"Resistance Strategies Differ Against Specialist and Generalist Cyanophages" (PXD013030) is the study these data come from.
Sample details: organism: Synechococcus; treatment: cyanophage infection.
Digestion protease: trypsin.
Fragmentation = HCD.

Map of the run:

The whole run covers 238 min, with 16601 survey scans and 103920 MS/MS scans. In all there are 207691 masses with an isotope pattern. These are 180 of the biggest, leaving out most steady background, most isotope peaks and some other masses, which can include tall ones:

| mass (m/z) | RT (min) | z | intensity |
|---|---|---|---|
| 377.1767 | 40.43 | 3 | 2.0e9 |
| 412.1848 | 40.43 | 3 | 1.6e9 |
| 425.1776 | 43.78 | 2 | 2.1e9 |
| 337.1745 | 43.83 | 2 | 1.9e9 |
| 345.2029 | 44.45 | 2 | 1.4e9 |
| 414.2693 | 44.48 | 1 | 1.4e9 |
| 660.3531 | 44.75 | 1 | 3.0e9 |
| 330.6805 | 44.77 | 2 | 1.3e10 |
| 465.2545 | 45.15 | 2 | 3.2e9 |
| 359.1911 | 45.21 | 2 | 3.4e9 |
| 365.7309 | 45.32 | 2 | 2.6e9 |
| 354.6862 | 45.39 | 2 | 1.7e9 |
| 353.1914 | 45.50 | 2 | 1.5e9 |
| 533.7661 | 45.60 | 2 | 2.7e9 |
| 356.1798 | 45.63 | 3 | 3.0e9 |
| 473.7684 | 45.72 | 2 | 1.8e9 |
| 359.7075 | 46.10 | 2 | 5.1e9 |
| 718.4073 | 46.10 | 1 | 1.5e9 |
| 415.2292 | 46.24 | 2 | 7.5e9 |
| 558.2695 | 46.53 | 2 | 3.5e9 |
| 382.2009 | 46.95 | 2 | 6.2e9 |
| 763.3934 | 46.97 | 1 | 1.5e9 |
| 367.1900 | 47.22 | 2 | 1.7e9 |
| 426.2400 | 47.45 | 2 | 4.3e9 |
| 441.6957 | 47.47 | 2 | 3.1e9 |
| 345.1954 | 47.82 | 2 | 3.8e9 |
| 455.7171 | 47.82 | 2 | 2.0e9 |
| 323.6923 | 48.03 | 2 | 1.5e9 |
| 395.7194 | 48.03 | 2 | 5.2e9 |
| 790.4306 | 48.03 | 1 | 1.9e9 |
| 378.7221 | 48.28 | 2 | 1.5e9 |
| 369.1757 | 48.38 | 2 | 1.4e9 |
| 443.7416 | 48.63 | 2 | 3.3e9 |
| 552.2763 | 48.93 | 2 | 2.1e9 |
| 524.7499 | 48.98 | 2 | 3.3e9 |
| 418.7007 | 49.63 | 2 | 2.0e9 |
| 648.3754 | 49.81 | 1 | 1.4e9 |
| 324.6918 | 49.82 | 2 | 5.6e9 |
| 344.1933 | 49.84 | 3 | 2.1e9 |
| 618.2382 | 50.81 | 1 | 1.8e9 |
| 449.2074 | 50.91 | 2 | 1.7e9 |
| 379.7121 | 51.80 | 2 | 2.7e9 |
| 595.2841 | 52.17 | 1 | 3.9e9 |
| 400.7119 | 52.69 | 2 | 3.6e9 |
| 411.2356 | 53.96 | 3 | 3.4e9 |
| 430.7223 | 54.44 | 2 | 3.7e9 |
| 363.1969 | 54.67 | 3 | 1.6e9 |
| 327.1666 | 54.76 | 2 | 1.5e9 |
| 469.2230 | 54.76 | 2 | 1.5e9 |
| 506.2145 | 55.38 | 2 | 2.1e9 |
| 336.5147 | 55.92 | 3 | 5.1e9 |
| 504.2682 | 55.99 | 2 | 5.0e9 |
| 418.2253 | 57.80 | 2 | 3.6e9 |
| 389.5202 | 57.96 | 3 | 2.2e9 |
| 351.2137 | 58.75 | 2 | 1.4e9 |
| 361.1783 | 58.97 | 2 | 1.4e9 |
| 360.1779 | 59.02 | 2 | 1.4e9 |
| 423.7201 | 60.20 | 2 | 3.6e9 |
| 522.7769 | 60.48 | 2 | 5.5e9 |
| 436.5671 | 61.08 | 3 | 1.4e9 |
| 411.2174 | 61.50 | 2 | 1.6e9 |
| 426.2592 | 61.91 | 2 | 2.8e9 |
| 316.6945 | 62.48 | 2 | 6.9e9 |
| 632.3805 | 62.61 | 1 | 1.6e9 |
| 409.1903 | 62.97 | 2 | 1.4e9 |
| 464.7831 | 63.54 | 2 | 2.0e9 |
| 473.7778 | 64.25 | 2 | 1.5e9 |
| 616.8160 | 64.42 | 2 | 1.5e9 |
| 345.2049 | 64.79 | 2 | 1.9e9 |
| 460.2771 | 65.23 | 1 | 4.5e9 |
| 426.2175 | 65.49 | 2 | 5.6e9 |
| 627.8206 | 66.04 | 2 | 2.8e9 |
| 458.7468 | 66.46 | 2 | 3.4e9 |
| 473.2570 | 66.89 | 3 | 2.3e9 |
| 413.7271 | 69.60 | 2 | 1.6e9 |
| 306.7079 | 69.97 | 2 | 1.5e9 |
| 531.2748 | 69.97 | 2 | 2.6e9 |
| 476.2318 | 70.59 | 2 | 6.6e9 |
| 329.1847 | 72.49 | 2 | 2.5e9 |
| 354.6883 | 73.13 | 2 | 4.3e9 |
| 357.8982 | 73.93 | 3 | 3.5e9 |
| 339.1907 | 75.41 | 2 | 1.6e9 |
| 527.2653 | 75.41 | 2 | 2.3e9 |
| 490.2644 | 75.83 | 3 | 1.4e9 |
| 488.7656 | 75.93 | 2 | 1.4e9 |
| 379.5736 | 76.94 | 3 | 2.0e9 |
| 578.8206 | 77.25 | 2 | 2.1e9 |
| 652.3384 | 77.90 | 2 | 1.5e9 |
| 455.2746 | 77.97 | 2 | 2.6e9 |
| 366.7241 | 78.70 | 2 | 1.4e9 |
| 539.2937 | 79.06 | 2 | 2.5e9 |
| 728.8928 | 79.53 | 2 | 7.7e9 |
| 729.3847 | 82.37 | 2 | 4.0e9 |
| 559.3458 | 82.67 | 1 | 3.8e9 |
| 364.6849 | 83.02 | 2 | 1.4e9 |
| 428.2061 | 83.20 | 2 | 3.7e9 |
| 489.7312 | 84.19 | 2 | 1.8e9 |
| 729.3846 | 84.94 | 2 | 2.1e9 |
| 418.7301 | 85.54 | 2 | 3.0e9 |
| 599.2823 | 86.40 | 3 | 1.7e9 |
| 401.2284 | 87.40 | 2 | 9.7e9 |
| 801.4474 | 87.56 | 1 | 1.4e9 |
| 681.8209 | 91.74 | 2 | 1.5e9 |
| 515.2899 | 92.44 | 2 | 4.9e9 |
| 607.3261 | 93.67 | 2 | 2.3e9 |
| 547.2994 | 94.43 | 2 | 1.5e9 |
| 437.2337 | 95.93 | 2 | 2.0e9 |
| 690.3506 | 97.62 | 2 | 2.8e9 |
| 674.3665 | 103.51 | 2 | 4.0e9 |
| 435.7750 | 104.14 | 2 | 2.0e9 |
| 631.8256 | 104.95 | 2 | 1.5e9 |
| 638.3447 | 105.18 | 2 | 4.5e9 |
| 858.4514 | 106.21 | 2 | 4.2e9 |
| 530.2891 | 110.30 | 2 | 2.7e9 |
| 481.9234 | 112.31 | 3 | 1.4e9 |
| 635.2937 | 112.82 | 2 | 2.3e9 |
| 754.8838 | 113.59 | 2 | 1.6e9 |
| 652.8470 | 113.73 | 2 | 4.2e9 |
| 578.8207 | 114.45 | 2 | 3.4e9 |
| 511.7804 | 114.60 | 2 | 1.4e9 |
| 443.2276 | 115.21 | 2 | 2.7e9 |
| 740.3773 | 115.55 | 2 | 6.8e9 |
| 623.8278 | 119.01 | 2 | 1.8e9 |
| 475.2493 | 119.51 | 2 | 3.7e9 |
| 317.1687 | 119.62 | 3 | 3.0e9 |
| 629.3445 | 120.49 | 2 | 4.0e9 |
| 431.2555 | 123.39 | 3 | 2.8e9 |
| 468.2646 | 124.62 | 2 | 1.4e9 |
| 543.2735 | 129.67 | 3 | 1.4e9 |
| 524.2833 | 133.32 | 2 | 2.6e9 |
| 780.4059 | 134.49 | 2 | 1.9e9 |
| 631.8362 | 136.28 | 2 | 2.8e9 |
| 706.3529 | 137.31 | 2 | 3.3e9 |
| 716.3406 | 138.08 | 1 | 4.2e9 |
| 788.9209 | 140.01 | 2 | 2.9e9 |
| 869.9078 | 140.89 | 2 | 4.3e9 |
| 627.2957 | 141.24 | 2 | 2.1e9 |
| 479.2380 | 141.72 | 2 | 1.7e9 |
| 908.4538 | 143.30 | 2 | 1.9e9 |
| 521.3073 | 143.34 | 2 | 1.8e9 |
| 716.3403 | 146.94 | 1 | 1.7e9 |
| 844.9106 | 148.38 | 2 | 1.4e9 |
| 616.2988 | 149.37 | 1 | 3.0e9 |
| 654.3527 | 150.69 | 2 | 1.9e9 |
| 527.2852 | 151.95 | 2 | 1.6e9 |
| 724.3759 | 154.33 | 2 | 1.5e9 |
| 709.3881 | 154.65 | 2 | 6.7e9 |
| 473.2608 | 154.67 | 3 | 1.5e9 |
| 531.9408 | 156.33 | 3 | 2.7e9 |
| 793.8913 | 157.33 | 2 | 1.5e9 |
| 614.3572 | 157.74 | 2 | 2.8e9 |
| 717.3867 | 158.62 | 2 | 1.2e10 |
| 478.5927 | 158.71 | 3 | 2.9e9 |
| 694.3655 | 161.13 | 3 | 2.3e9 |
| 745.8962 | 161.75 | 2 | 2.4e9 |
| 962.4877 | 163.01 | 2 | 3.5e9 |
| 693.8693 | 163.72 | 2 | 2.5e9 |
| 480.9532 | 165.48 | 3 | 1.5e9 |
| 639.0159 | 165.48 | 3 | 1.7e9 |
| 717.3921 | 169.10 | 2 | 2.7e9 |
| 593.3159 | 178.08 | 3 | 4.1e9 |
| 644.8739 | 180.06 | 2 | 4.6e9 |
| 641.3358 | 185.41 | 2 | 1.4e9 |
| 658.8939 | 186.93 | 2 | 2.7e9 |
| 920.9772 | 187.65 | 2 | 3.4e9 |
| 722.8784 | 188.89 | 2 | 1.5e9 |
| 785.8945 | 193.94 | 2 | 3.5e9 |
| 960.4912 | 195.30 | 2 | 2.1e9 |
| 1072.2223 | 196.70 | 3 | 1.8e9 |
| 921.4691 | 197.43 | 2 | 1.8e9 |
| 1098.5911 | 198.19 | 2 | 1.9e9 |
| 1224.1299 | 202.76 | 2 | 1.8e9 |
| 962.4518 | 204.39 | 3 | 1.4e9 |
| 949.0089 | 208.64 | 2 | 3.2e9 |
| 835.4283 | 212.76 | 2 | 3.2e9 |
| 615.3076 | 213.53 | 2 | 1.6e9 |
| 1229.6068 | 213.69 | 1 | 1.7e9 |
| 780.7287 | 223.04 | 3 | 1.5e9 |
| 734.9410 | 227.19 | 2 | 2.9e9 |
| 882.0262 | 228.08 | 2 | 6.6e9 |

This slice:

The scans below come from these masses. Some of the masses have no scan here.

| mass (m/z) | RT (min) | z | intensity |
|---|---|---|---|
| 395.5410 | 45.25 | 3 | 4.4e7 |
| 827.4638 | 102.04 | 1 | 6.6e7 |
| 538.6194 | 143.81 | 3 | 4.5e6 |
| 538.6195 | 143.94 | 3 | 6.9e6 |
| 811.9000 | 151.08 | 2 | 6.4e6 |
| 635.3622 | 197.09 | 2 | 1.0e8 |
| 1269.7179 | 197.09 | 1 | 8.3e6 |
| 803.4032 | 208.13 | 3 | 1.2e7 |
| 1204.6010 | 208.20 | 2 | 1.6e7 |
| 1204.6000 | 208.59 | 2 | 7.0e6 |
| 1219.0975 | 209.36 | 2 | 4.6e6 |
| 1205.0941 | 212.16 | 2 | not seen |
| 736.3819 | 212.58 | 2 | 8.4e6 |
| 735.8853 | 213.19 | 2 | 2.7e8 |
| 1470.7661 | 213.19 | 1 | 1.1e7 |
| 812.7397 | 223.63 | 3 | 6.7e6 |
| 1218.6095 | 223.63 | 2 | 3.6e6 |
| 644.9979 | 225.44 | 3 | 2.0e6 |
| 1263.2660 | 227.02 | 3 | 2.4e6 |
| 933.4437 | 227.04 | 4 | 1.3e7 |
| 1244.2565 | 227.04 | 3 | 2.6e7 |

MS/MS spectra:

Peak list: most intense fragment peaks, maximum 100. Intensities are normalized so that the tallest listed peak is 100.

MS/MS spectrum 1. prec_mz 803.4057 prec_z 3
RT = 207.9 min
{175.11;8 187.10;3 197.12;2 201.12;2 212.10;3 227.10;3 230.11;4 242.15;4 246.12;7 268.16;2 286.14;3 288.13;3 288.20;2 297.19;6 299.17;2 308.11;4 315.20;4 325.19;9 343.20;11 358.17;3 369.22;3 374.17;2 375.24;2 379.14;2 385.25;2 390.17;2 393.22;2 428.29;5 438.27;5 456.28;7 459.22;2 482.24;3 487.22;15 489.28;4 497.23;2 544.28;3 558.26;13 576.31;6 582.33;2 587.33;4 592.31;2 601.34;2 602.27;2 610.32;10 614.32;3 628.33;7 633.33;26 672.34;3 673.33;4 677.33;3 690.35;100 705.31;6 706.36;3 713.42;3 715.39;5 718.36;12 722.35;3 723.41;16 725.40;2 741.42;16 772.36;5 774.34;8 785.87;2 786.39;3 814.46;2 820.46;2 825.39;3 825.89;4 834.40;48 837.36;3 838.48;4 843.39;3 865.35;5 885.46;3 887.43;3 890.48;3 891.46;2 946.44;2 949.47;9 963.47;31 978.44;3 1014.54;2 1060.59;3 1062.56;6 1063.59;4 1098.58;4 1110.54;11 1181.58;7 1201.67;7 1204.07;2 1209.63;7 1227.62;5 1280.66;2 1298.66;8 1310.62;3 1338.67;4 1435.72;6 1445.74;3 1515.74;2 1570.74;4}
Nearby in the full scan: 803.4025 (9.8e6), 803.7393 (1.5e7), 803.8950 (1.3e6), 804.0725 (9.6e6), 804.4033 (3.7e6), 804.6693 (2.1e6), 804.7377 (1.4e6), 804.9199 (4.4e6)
Candidate: AGTIIGDLPPYEAFC(+57.02)IGGSNSIR
Estimated confidence: 99%
Other candidates: none
Fragment assignments: 288.20 (y2), 375.24 (y3), 489.28 (y4), 576.31 (y5), 633.33 (y6), 690.35 (y7), 963.47 (y9), 482.24 (y9++), 1110.54 (y10), 1181.58 (y11), 1310.62 (y12), 1570.74 (y14), 785.87 (y14++), 834.40 (y15++), 343.20 (b4), 456.28 (b5), 628.33 (b7), 741.42 (b8), 1098.58 (b11), 1227.62 (b12), 1298.66 (b13), 1445.74 (b14), 672.34 (y7-H2O), 673.33 (y7-NH3), 393.22 (y8-H2O++), 946.44 (y9-NH3), 825.39 (y15-H2O++), 825.89 (y15-NH3++), 325.19 (b4-H2O), 438.27 (b5-H2O), 610.32 (b7-H2O), 723.41 (b8-H2O), 820.46 (b9-H2O), 1209.63 (b12-H2O), 1280.66 (b13-H2O), 315.20 (a4), 428.29 (a5), 713.42 (a8), 308.11 (internal FC(+57.02)), 358.17 (internal PPY), 379.14 (internal AFC(+57.02)), 390.17 (internal PYE), 487.22 (internal PPYE), 558.26 (internal PPYEA)

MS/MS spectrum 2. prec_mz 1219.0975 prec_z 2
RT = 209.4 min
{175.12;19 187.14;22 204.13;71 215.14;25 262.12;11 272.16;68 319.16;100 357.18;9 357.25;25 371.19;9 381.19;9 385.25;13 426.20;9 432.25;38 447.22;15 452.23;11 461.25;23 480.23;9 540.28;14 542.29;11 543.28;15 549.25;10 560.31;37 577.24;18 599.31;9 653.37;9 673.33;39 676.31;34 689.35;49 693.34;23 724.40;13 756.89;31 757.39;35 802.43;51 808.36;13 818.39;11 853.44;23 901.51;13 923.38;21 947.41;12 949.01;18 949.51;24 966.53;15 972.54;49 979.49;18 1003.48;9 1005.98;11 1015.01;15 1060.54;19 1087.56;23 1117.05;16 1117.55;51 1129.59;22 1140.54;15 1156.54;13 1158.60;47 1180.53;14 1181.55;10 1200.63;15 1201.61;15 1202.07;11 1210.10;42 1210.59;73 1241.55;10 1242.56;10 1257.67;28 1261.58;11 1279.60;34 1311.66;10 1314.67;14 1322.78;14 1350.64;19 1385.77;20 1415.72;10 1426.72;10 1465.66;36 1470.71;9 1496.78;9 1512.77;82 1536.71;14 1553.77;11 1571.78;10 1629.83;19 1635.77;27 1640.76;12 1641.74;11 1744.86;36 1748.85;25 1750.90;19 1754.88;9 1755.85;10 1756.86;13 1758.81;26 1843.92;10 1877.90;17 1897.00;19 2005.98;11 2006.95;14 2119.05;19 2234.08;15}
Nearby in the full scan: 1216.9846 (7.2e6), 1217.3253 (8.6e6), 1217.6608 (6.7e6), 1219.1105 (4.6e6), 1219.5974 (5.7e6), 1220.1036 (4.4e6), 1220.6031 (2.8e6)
Candidate: GFGFANVDDEKVADAVIEQLN(+0.98)GK
Estimated confidence: 99%
Other candidates: none
Fragment assignments: 204.13 (y2), 319.16 (y3), 432.25 (y4), 560.31 (y5), 689.35 (y6), 802.43 (y7), 901.51 (y8), 972.54 (y9), 1087.56 (y10), 1158.60 (y11), 1257.67 (y12), 1385.77 (y13), 1629.83 (y15), 1744.86 (y16), 1843.92 (y17), 979.49 (y18++), 1015.01 (y19++), 1117.05 (y21++), 262.12 (b3), 480.23 (b5), 693.34 (b7), 808.36 (b8), 1180.53 (b11), 1279.60 (b12), 1350.64 (b13), 1465.66 (b14), 1536.71 (b15), 1635.77 (b16), 818.39 (b16++), 1748.85 (b17), 1877.90 (b18), 1003.48 (b19++), 2119.05 (b20), 2234.08 (b21), 1117.55 (b21++), 543.28 (y5-NH3), 577.24 (b6-NH3), 676.31 (b7-NH3), 1261.58 (b12-H2O), 452.23 (a5), 1210.10 (p-H2O++), 1210.59 (p-NH3++), 357.18 (internal QLN(+0.98)), 371.19 (internal IEQ)

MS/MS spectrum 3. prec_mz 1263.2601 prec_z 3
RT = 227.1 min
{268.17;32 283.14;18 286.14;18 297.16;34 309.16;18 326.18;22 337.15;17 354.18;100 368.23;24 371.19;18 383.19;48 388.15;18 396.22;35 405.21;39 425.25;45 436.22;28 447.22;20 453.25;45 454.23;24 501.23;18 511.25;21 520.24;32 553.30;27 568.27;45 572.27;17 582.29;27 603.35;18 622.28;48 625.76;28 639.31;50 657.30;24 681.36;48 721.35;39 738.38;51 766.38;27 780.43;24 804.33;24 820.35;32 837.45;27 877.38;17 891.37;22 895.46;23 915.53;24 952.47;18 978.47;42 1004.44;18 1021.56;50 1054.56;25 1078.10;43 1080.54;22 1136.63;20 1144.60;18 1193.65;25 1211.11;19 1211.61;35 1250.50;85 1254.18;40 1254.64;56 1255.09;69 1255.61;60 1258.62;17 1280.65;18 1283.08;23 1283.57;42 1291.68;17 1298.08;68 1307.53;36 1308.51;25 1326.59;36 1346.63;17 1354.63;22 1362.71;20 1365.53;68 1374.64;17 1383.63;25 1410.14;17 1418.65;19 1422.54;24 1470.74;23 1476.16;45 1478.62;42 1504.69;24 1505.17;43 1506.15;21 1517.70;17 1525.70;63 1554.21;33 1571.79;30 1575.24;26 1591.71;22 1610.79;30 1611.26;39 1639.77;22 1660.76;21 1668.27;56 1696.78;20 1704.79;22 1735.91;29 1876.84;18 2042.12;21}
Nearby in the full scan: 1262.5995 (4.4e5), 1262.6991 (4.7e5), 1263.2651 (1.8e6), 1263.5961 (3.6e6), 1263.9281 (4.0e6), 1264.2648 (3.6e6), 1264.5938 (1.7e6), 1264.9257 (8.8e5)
Candidate: (+57.02)-AGPAVDAVVDQISPYLEEGDLLIDGGNSDYHDTER
Estimated confidence: 50%
Other candidates: none
Fragment assignments: 405.21 (y3), 520.24 (y4), 657.30 (y5), 820.35 (y6), 1250.50 (y11), 625.76 (y11++), 1365.53 (y12), 1478.62 (y13), 1591.71 (y14), 1704.79 (y15), 1876.84 (y17), 1298.08 (y23++), 1354.63 (y24++), 1418.65 (y25++), 1476.16 (y26++), 1525.70 (y27++), 1575.24 (y28++), 1668.27 (y30++), 283.14 (b3), 354.18 (b4), 453.25 (b5), 568.27 (b6), 639.31 (b7), 738.38 (b8), 837.45 (b9), 952.47 (b10), 1080.54 (b11), 1280.65 (b13), 1410.14 (y25-NH3++), 326.18 (a4), 425.25 (a5), 268.17 (internal PAV), 286.14 (internal AVD), 383.19 (internal PAVD), 454.23 (internal PAVDA), 553.30 (internal PAVDAV)

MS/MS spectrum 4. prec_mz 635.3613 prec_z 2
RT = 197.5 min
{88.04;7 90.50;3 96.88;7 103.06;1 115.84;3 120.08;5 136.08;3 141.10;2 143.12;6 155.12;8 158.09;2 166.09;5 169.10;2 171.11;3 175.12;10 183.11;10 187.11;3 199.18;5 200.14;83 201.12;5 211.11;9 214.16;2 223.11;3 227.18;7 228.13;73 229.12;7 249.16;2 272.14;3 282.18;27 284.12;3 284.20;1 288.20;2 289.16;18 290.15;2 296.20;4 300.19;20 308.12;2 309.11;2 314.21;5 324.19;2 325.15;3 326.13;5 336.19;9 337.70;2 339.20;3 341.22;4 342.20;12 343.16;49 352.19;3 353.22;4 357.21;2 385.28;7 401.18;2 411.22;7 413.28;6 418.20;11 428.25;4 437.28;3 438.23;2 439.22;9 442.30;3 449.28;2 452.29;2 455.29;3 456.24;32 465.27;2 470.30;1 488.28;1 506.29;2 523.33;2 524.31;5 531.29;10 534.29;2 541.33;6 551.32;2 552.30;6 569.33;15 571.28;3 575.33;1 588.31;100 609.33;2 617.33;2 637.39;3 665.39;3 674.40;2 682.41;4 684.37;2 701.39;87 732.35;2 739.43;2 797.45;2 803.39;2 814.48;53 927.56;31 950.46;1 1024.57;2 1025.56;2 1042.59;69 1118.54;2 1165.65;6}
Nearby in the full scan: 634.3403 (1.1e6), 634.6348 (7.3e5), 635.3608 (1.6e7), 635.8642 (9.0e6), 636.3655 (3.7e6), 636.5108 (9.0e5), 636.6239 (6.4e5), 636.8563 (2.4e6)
Candidate: NLDLLLGLENR
Estimated confidence: 99%
Other candidates: none
Fragment assignments: 175.12 (y1), 289.16 (y2), 418.20 (y3), 531.29 (y4), 588.31 (y5), 701.39 (y6), 814.48 (y7), 927.56 (y8), 1042.59 (y9), 228.13 (b2), 343.16 (b3), 456.24 (b4), 569.33 (b5), 682.41 (b6), 739.43 (b7), 158.09 (y1-NH3), 272.14 (y2-NH3), 401.18 (y3-NH3), 684.37 (y6-NH3), 797.45 (y7-NH3), 1024.57 (y9-H2O), 1025.56 (y9-NH3), 211.11 (b2-NH3), 325.15 (b3-H2O), 326.13 (b3-NH3), 438.23 (b4-H2O), 439.22 (b4-NH3), 551.32 (b5-H2O), 552.30 (b5-NH3), 665.39 (b6-NH3), 200.14 (a2), 428.25 (a4), 541.33 (a5), 143.12 (internal LG-CO), 171.11 (internal LG), 199.18 (internal LL-CO), 201.12 (internal LD-CO), 227.18 (internal LL), 229.12 (internal LD), 284.20 (internal LLG), 342.20 (internal LDL), 455.29 (internal LDLL), 88.04 (immonium D)

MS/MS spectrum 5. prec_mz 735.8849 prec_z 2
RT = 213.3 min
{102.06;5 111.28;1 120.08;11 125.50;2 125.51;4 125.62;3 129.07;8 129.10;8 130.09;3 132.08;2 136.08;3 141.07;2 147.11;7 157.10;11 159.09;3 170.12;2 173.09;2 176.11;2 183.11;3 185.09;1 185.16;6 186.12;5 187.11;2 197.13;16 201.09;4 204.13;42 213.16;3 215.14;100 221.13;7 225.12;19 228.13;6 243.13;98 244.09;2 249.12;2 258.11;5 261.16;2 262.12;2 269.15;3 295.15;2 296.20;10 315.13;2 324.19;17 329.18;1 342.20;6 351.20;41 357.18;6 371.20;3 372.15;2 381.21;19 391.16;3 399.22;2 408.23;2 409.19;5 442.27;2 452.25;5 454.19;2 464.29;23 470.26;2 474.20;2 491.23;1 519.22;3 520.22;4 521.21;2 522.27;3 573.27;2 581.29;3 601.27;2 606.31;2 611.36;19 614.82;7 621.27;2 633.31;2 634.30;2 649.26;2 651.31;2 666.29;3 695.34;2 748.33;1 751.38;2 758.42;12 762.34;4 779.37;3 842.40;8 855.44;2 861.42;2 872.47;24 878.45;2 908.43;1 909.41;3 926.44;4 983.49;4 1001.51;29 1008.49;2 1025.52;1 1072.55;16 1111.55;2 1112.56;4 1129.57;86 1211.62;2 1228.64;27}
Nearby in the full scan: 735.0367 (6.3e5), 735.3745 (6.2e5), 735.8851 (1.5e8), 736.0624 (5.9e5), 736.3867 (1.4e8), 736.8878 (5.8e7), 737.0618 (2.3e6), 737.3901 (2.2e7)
Candidate: ELVGAENFFLFGK
Estimated confidence: 99%
Other candidates: none
Fragment assignments: 147.11 (y1), 204.13 (y2), 351.20 (y3), 464.29 (y4), 611.36 (y5), 758.42 (y6), 872.47 (y7), 1001.51 (y8), 1072.55 (y9), 1129.57 (y10), 1228.64 (y11), 614.82 (y11++), 243.13 (b2), 342.20 (b3), 399.22 (b4), 470.26 (b5), 129.10 (y1-H2O), 130.09 (y1-NH3), 186.12 (y2-H2O), 187.11 (y2-NH3), 855.44 (y7-NH3), 983.49 (y8-H2O), 1111.55 (y10-H2O), 1211.62 (y11-NH3), 606.31 (y11-NH3++), 225.12 (b2-H2O), 324.19 (b3-H2O), 381.21 (b4-H2O), 452.25 (b5-H2O), 581.29 (b6-H2O), 695.34 (b7-H2O), 842.40 (b8-H2O), 102.06 (a1), 215.14 (a2), 442.27 (a5), 129.07 (internal GA), 157.10 (internal VG), 173.09 (internal AE-CO), 185.16 (internal LV-CO), 201.09 (internal AE), 213.16 (internal LV), 228.13 (internal VGA), 244.09 (internal EN), 258.11 (internal GAE), 261.16 (internal FL), 262.12 (internal NF), 295.15 (internal FF), 315.13 (internal AEN), 357.18 (internal VGAE), 372.15 (internal GAEN), 391.16 (internal ENF), 408.23 (internal FFL), 409.19 (internal NFF), 522.27 (internal NFFL), 120.08 (immonium F)

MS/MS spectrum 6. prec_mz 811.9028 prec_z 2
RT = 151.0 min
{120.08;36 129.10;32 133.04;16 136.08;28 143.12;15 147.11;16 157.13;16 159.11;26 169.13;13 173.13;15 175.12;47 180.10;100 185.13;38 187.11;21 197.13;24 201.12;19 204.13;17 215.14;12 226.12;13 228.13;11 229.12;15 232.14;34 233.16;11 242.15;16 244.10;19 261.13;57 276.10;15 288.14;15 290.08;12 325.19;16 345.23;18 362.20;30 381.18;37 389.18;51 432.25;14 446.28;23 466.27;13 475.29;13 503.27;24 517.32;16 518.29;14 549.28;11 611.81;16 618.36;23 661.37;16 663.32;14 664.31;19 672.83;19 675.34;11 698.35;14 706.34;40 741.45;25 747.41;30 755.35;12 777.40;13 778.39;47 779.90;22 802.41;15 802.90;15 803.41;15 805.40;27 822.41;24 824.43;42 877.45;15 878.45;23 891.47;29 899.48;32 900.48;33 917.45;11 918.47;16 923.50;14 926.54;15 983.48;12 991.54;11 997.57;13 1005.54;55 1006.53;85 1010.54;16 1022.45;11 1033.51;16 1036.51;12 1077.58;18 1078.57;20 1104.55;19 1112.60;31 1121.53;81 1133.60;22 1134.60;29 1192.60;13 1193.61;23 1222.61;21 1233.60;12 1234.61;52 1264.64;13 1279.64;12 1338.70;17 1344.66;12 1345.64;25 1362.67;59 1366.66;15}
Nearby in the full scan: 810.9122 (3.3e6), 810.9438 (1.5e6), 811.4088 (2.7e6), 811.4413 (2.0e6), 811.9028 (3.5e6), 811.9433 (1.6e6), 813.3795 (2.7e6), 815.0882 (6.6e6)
Candidate: unknown

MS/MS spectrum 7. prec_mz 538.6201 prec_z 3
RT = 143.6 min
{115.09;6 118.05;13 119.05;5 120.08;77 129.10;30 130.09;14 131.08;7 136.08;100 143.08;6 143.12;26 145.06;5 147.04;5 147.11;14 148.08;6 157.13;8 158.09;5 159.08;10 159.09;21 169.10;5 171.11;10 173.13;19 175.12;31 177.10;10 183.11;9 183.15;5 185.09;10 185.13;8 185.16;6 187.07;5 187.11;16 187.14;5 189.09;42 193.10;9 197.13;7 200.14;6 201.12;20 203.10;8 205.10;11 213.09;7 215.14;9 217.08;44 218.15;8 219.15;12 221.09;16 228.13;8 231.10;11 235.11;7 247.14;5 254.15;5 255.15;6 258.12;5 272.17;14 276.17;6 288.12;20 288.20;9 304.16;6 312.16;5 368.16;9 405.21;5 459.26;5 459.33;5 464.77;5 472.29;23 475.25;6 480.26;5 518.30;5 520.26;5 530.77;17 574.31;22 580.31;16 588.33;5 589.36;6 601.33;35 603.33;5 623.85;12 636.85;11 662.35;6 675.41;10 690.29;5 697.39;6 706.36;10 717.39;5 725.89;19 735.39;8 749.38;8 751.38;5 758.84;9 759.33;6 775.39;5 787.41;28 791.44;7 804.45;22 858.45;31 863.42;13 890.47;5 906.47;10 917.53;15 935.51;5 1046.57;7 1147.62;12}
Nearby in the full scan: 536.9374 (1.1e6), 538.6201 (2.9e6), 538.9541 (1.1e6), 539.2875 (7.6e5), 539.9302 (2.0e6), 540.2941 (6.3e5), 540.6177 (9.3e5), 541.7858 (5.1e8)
Candidate: YGFVTEIETDKIAK
Estimated confidence: 99%
Other candidates: none
Fragment assignments: 147.11 (y1), 218.15 (y2), 459.33 (y4), 675.41 (y6), 804.45 (y7), 917.53 (y8), 459.26 (y8++), 1046.57 (y9), 1147.62 (y10), 574.31 (y10++), 623.85 (y11++), 697.39 (y12++), 725.89 (y13++), 221.09 (b2), 368.16 (b3), 129.10 (y1-H2O), 130.09 (y1-NH3), 200.14 (y2-H2O), 201.12 (y2-NH3), 787.41 (y7-NH3), 193.10 (a2), 304.16 (internal GFV), 405.21 (internal GFVT), 120.08 (immonium F), 136.08 (immonium Y)

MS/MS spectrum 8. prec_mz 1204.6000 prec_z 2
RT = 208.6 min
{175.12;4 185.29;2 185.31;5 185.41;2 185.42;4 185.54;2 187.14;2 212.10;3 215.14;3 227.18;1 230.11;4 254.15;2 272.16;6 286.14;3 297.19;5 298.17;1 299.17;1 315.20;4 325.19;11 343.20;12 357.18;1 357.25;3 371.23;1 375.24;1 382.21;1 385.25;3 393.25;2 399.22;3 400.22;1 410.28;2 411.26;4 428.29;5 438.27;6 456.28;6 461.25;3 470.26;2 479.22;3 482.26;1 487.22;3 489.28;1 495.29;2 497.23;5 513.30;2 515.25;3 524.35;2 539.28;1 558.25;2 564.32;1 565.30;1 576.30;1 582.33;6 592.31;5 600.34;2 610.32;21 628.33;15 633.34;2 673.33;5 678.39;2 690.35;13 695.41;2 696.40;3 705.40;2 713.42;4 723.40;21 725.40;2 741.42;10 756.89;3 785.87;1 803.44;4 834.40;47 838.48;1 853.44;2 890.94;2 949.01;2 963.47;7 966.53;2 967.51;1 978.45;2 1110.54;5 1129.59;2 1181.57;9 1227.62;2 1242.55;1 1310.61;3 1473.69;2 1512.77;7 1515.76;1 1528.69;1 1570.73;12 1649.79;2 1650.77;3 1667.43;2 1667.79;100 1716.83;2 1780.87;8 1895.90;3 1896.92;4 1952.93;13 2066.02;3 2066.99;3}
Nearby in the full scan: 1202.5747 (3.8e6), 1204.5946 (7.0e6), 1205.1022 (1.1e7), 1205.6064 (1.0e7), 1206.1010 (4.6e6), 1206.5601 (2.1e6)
The same neutral mass as scan 1, at another charge. Recurring here: that scan's y7, y9, y10, y11, y12, y14, y14++ and y15++.
Candidate: AGTIIGDLPPYEAFC(+57.02)IGGSNSIR
Estimated confidence: 99%
Other candidates: none
Fragment assignments: 175.12 (y1), 375.24 (y3), 489.28 (y4), 633.34 (y6), 690.35 (y7), 803.44 (y8), 963.47 (y9), 1110.54 (y10), 1181.57 (y11), 1310.61 (y12), 1473.69 (y13), 1570.73 (y14), 785.87 (y14++), 1667.79 (y15), 834.40 (y15++), 1780.87 (y16), 890.94 (y16++), 1895.90 (y17), 1952.93 (y18), 2066.02 (y19), 230.11 (b3), 343.20 (b4), 456.28 (b5), 513.30 (b6), 628.33 (b7), 741.42 (b8), 838.48 (b9), 1227.62 (b12), 673.33 (y7-NH3), 1649.79 (y15-H2O), 1650.77 (y15-NH3), 212.10 (b3-H2O), 325.19 (b4-H2O), 438.27 (b5-H2O), 495.29 (b6-H2O), 610.32 (b7-H2O), 723.40 (b8-H2O), 315.20 (a4), 428.29 (a5), 600.34 (a7), 713.42 (a8), 187.14 (internal TI-CO), 215.14 (internal TI), 227.18 (internal II), 254.15 (internal GTI-H2O), 272.16 (internal GTI), 286.14 (internal IGD), 385.25 (internal GTII), 399.22 (internal IIGD), 487.22 (internal PPYE), 558.25 (internal PPYEA)

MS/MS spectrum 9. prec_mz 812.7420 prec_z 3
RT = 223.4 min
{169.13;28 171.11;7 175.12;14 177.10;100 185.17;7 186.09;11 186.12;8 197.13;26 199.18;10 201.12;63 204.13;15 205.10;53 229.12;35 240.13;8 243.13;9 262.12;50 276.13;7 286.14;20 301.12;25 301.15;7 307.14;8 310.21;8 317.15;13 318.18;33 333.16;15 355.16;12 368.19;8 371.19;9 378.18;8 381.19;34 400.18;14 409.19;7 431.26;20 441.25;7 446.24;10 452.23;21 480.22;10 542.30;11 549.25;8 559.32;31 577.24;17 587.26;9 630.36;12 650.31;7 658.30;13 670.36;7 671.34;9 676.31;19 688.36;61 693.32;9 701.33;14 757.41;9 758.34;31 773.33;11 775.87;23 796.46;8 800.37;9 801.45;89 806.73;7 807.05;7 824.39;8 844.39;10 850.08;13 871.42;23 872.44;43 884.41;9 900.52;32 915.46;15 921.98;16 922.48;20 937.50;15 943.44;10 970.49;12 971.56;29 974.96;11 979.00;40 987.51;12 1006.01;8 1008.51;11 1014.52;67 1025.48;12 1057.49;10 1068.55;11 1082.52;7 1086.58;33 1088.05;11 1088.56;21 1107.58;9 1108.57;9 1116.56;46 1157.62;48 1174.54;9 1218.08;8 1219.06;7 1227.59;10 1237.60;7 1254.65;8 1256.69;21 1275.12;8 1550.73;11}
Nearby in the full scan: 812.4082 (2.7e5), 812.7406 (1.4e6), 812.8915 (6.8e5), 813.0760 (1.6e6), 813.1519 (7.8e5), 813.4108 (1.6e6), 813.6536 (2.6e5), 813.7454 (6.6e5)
Relative to scan 2, this peptide measures about 0.98 Da lighter. The peaks in common include scan 2's b3, b5 and y2. Shifted by that mass: scan 2's y3 to 318.18, y4 to 431.26, y5 to 559.32, y6 to 688.36, y7 to 801.45.
Candidate: GFGFANVDDEKVADAVIEQLNGK
Estimated confidence: 99%
Other candidates: none
Fragment assignments: 204.13 (y2), 318.18 (y3), 431.26 (y4), 559.32 (y5), 688.36 (y6), 801.45 (y7), 900.52 (y8), 971.56 (y9), 1086.58 (y10), 1157.62 (y11), 1256.69 (y12), 757.41 (y14++), 872.44 (y16++), 921.98 (y17++), 979.00 (y18++), 1014.52 (y19++), 1088.05 (y20++), 1116.56 (y21++), 205.10 (b2), 262.12 (b3), 409.19 (b4), 480.22 (b5), 186.12 (y2-H2O), 301.15 (y3-NH3), 542.30 (y5-NH3), 670.36 (y6-H2O), 671.34 (y6-NH3), 970.49 (y18-NH3++), 1006.01 (y19-NH3++), 577.24 (b6-NH3), 676.31 (b7-NH3), 177.10 (a2), 381.19 (a4), 452.23 (a5), 806.73 (p-H2O+++), 171.11 (internal VA), 186.09 (internal AN), 243.13 (internal IE), 276.13 (internal GFA), 286.14 (internal VAD), 333.16 (internal FAN), 371.19 (internal IEQ), 400.18 (internal ANVD), 922.48 (y17++ M+1), 1088.56 (y20++ M+1)

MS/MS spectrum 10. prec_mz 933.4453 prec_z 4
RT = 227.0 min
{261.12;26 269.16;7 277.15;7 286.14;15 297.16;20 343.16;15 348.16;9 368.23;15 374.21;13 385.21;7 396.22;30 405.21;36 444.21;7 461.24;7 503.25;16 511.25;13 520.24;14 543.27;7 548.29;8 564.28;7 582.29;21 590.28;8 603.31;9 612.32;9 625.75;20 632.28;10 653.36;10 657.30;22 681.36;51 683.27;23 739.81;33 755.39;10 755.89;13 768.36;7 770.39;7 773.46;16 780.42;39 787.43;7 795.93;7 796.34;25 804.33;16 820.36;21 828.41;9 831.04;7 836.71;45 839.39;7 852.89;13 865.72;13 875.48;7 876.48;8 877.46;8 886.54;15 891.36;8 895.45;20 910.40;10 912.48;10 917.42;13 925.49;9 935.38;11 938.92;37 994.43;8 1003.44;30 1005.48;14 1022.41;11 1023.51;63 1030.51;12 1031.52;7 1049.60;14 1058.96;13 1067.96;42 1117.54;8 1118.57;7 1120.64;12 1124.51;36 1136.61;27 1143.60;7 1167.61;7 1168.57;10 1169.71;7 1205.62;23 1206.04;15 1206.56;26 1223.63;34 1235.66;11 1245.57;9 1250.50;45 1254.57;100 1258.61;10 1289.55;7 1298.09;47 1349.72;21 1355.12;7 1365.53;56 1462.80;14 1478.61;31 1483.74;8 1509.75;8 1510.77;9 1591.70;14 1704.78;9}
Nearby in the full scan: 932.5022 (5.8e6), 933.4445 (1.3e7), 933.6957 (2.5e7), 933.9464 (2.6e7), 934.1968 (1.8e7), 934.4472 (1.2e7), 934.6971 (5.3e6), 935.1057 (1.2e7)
Candidate: AGPAVDAVVDQISPYLEEGDLLIDGGNSDYHDTER
Estimated confidence: 99%
Other candidates: none
Fragment assignments: 405.21 (y3), 520.24 (y4), 657.30 (y5), 820.36 (y6), 935.38 (y7), 1022.41 (y8), 1250.50 (y11), 625.75 (y11++), 1365.53 (y12), 683.27 (y12++), 1478.61 (y13), 739.81 (y13++), 1591.70 (y14), 1704.78 (y15), 852.89 (y15++), 910.40 (y16++), 938.92 (y17++), 1003.44 (y18++), 1067.96 (y19++), 1124.51 (y20++), 1206.04 (y21++), 1254.57 (y22++), 836.71 (y22+++), 1298.09 (y23++), 865.72 (y23+++), 297.16 (b4), 396.22 (b5), 511.25 (b6), 582.29 (b7), 681.36 (b8), 780.42 (b9), 895.45 (b10), 1023.51 (b11), 1223.63 (b13), 1483.74 (b15), 994.43 (y18-H2O++), 1058.96 (y19-H2O++), 1245.57 (y22-H2O++), 564.28 (b7-H2O), 1118.57 (b12-H2O), 1205.62 (b13-H2O), 269.16 (a4), 368.23 (a5), 653.36 (a8), 261.12 (internal PY), 277.15 (internal YL), 286.14 (internal AVD), 343.16 (internal VDQ), 348.16 (internal SPY), 374.21 (internal PYL), 385.21 (internal VDAV), 444.21 (internal DQIS), 461.24 (internal ISPY), 503.25 (internal PYLE)

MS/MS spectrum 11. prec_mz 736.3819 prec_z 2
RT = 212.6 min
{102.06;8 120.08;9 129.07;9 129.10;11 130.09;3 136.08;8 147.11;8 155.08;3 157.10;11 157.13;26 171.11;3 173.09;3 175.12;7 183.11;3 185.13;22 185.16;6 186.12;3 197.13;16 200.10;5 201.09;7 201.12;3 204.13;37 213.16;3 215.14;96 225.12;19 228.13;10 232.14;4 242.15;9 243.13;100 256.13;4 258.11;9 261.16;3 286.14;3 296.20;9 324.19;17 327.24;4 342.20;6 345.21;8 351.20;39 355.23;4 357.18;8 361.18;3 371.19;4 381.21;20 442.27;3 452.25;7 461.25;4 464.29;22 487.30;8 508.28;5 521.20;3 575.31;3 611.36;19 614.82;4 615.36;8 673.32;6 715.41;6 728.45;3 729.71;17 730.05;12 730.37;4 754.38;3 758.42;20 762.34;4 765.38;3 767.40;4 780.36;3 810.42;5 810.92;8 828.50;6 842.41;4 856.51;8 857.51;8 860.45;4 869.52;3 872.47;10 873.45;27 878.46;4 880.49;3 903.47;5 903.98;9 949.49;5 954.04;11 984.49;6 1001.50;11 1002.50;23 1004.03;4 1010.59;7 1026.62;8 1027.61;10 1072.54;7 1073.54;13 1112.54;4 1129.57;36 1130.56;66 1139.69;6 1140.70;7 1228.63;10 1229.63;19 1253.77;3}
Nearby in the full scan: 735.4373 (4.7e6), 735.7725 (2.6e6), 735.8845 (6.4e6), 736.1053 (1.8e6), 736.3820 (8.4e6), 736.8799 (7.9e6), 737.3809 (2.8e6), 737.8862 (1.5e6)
Against scan 5, this peptide measures about 0.99 Da heavier. The peaks in common include scan 5's b2, b3, y1, y2, y3, y4, y5 and y6. Moved by the same mass: scan 5's y7 to 873.45, y8 to 1002.50, y9 to 1073.54, y10 to 1130.56, y11 to 1229.63.
Candidate: ELVGAEN(+0.98)FFLFGK
Estimated confidence: 90%
Other candidates: ELVGAENFFLFGK via the M+1 peak (5%)
The 1 Da shift has two readings: isotope or deamidation.
Fragment assignments, assuming the first: 147.11 (y1), 204.13 (y2), 351.20 (y3), 464.29 (y4), 611.36 (y5), 758.42 (y6), 873.45 (y7), 1002.50 (y8), 1073.54 (y9), 1130.56 (y10), 1229.63 (y11), 243.13 (b2), 342.20 (b3), 129.10 (y1-H2O), 130.09 (y1-NH3), 186.12 (y2-H2O), 984.49 (y8-H2O), 1112.54 (y10-H2O), 225.12 (b2-H2O), 324.19 (b3-H2O), 381.21 (b4-H2O), 452.25 (b5-H2O), 102.06 (a1), 215.14 (a2), 129.07 (internal GA), 157.10 (internal VG), 173.09 (internal AE-CO), 185.16 (internal LV-CO), 201.09 (internal AE), 213.16 (internal LV), 228.13 (internal VGA), 258.11 (internal GAE), 261.16 (internal FL), 357.18 (internal VGAE), 120.08 (immonium F)

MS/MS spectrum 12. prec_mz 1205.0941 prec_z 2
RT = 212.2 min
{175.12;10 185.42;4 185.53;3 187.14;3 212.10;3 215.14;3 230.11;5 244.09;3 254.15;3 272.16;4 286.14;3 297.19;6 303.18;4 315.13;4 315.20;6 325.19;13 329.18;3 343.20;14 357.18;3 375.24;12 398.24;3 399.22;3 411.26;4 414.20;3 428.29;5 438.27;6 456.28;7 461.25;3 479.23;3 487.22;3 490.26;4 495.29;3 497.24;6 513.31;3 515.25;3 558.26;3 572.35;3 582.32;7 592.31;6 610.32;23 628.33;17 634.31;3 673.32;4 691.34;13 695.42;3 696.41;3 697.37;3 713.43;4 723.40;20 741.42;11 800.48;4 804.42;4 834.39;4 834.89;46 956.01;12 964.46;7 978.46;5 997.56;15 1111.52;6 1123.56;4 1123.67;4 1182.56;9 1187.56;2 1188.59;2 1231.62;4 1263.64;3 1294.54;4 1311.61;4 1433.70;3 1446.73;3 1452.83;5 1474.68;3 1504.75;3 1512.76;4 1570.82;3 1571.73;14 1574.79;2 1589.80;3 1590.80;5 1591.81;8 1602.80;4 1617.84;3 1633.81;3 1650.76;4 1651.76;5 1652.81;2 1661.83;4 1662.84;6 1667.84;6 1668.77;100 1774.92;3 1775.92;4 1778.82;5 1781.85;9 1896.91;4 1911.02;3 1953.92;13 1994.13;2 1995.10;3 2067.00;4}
Against scan 1, the neutral mass is about 0.98 Da heavier. The peaks in common include that scan's b4, b5, b7, b8 and y3. Moved by the same mass: that scan's y4 to 490.26, y7 to 691.34, y9 to 964.46, y10 to 1111.52, y11 to 1182.56.
Candidate: AGTIIGDLPPYEAFC(+57.02)IGGSN(+0.98)SIR
Estimated confidence: 99%
Other candidates: none
Fragment assignments: 175.12 (y1), 375.24 (y3), 490.26 (y4), 691.34 (y7), 804.42 (y8), 964.46 (y9), 1111.52 (y10), 1182.56 (y11), 1311.61 (y12), 1474.68 (y13), 1571.73 (y14), 1668.77 (y15), 834.89 (y15++), 1781.85 (y16), 1953.92 (y18), 2067.00 (y19), 230.11 (b3), 343.20 (b4), 456.28 (b5), 628.33 (b7), 741.42 (b8), 673.32 (y7-H2O), 1650.76 (y15-H2O), 1651.76 (y15-NH3), 212.10 (b3-H2O), 325.19 (b4-H2O), 438.27 (b5-H2O), 495.29 (b6-H2O), 610.32 (b7-H2O), 723.40 (b8-H2O), 315.20 (a4), 428.29 (a5), 187.14 (internal TI-CO), 215.14 (internal TI), 254.15 (internal GTI-H2O), 272.16 (internal GTI), 286.14 (internal IGD), 399.22 (internal IIGD), 487.22 (internal PPYE), 558.26 (internal PPYEA)

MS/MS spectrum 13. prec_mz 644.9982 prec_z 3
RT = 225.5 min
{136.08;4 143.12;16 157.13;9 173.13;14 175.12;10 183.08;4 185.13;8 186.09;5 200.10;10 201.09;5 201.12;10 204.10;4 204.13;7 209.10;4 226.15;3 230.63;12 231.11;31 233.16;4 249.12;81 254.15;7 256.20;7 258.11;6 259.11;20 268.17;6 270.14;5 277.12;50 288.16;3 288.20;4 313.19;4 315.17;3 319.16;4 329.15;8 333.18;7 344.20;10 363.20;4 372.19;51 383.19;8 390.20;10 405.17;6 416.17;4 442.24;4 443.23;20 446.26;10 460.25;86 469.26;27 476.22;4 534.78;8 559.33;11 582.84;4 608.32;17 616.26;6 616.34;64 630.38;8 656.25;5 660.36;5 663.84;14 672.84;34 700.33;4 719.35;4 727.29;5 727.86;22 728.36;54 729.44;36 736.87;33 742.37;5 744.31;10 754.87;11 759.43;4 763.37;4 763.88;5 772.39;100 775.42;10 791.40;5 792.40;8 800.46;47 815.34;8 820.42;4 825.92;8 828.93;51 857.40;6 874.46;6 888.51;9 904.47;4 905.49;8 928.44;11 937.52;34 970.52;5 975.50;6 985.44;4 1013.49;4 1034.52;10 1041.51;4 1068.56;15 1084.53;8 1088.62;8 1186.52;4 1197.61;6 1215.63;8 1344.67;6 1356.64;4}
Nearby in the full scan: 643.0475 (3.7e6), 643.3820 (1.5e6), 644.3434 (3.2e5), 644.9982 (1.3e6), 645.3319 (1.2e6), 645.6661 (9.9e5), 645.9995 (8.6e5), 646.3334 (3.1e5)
Candidate: EFLAQEFMHALGVPTSR
Estimated confidence: 90%
Other candidates: none
Fragment assignments: 175.12 (y1), 363.20 (y3), 460.25 (y4), 230.63 (y4++), 616.34 (y6), 800.46 (y8), 937.52 (y9), 469.26 (y9++), 1068.56 (y10), 534.78 (y10++), 1215.63 (y11), 608.32 (y11++), 1344.67 (y12), 672.84 (y12++), 736.87 (y13++), 772.39 (y14++), 828.93 (y15++), 277.12 (b2), 390.20 (b3), 442.24 (y4-H2O), 663.84 (y12-H2O++), 727.86 (y13-H2O++), 763.88 (y14-NH3++), 820.42 (y15-NH3++), 259.11 (b2-H2O), 372.19 (b3-H2O), 443.23 (b4-H2O), 700.33 (b6-H2O), 1356.64 (b12-H2O), 728.36 (b13-H2O++), 249.12 (a2), 157.13 (internal LA-CO), 185.13 (internal LA), 200.10 (internal AQ), 209.10 (internal HA), 254.15 (internal GVP), 258.11 (internal QE), 313.19 (internal LAQ), 329.15 (internal AQE), 405.17 (internal QEF), 416.17 (internal FMH), 476.22 (internal AQEF)

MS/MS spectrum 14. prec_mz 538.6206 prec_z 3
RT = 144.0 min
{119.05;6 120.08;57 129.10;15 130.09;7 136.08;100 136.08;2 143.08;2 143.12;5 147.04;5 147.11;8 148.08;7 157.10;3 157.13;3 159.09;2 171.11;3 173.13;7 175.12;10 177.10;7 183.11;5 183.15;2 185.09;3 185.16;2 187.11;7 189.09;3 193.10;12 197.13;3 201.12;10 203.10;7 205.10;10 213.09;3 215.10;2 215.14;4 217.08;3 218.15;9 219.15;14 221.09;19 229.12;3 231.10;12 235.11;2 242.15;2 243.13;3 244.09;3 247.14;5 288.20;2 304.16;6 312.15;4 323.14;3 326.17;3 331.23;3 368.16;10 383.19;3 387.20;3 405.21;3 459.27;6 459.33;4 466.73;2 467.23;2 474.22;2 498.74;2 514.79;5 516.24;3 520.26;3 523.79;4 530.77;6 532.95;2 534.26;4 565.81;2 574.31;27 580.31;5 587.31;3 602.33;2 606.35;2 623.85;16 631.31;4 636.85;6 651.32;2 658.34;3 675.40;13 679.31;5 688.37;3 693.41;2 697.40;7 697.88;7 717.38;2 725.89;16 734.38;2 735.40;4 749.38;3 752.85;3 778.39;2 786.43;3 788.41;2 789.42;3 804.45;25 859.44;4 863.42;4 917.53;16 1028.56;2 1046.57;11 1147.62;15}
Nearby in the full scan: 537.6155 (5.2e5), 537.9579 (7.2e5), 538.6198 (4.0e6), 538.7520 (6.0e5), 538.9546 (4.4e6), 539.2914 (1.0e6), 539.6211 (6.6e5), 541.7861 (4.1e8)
The same precursor as scan 7 and at about the same time. The peaks in common include that scan's y7, y8, y8++, y9, y10, y10++, y11++ and y13++.
Candidate: YGFVTEIETDKIAK
Estimated confidence: 99%
Other candidates: none
Fragment assignments: 147.11 (y1), 218.15 (y2), 331.23 (y3), 459.33 (y4), 675.40 (y6), 804.45 (y7), 917.53 (y8), 459.27 (y8++), 1046.57 (y9), 523.79 (y9++), 1147.62 (y10), 574.31 (y10++), 623.85 (y11++), 725.89 (y13++), 221.09 (b2), 368.16 (b3), 467.23 (b4), 129.10 (y1-H2O), 130.09 (y1-NH3), 201.12 (y2-NH3), 786.43 (y7-H2O), 1028.56 (y9-H2O), 514.79 (y9-H2O++), 688.37 (y12-H2O++), 717.38 (y13-NH3++), 679.31 (b6-H2O), 193.10 (a2), 532.95 (p-NH3+++), 177.10 (internal GF-CO), 189.09 (internal TD-CO), 203.10 (internal TE-CO), 205.10 (internal GF), 213.09 (internal TE-H2O), 215.14 (internal EI-CO), 217.08 (internal TD), 219.15 (internal FV-CO), 231.10 (internal TE), 243.13 (internal EI), 247.14 (internal FV), 304.16 (internal GFV), 405.21 (internal GFVT), 474.22 (internal ETDK), 120.08 (immonium F), 136.08 (immonium Y)

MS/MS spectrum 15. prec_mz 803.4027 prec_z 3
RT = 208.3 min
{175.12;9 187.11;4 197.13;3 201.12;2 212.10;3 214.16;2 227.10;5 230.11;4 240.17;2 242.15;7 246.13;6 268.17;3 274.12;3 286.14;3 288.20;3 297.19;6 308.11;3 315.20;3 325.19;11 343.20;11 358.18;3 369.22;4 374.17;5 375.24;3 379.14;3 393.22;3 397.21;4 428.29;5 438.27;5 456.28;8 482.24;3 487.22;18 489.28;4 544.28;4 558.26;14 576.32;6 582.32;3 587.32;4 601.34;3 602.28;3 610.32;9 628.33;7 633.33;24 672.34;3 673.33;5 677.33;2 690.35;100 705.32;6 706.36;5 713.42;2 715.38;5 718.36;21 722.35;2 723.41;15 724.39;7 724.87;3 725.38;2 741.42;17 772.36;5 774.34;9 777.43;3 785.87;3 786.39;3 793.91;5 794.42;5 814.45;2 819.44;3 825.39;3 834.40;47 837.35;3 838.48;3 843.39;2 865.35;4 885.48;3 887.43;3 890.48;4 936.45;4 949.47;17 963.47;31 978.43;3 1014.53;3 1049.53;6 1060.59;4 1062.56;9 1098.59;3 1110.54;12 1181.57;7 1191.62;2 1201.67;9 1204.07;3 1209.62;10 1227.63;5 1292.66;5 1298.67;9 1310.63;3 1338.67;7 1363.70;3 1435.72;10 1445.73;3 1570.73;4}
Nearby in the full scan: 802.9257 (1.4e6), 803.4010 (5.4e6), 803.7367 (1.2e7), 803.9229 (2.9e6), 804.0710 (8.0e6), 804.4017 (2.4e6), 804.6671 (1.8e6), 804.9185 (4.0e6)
The same neutral mass as scan 8, at another charge and at about the same time. Shared peaks include scan 8's y7, y9, y10, y11, y12, y14, y14++ and y15++.
Candidate: AGTIIGDLPPYEAFC(+57.02)IGGSNSIR
Estimated confidence: 99%
Other candidates: none
Fragment assignments: 175.12 (y1), 288.20 (y2), 375.24 (y3), 489.28 (y4), 576.32 (y5), 633.33 (y6), 690.35 (y7), 963.47 (y9), 482.24 (y9++), 1110.54 (y10), 1181.57 (y11), 1310.63 (y12), 1570.73 (y14), 785.87 (y14++), 834.40 (y15++), 230.11 (b3), 343.20 (b4), 456.28 (b5), 628.33 (b7), 741.42 (b8), 1098.59 (b11), 1227.63 (b12), 1298.67 (b13), 1445.73 (b14), 672.34 (y7-H2O), 673.33 (y7-NH3), 825.39 (y15-H2O++), 212.10 (b3-H2O), 325.19 (b4-H2O), 438.27 (b5-H2O), 610.32 (b7-H2O), 723.41 (b8-H2O), 1209.62 (b12-H2O), 315.20 (a4), 428.29 (a5), 713.42 (a8), 201.12 (internal SI), 246.13 (internal C(+57.02)I-CO), 274.12 (internal C(+57.02)I), 286.14 (internal IGD), 308.11 (internal FC(+57.02)), 358.18 (internal PPY), 379.14 (internal AFC(+57.02)), 487.22 (internal PPYE), 558.26 (internal PPYEA)

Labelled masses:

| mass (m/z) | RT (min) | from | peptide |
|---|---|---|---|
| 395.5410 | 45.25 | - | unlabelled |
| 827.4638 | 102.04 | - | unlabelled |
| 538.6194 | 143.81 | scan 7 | YGFVTEIETDKIAK |
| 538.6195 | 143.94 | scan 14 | YGFVTEIETDKIAK |
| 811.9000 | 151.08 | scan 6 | unlabelled |
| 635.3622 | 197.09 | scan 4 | NLDLLLGLENR |
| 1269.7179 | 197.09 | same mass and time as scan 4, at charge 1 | NLDLLLGLENR |
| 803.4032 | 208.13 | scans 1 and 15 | AGTIIGDLPPYEAFC(+57.02)IGGSNSIR |
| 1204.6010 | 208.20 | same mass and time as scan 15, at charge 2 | AGTIIGDLPPYEAFC(+57.02)IGGSNSIR |
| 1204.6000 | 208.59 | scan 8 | AGTIIGDLPPYEAFC(+57.02)IGGSNSIR |
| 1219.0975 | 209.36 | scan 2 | GFGFANVDDEKVADAVIEQLN(+0.98)GK |
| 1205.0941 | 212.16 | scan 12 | AGTIIGDLPPYEAFC(+57.02)IGGSN(+0.98)SIR |
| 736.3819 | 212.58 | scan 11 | ELVGAEN(+0.98)FFLFGK |
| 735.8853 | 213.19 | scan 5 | ELVGAENFFLFGK |
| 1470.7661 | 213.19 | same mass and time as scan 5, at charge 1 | ELVGAENFFLFGK |
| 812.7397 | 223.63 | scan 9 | GFGFANVDDEKVADAVIEQLNGK |
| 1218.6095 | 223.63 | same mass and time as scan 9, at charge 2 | GFGFANVDDEKVADAVIEQLNGK |
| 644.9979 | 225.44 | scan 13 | EFLAQEFMHALGVPTSR |
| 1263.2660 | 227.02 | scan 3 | (+57.02)-AGPAVDAVVDQISPYLEEGDLLIDGGNSDYHDTER (uncertain) |
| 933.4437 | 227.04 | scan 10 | AGPAVDAVVDQISPYLEEGDLLIDGGNSDYHDTER |
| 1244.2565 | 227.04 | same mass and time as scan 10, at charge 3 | AGPAVDAVVDQISPYLEEGDLLIDGGNSDYHDTER |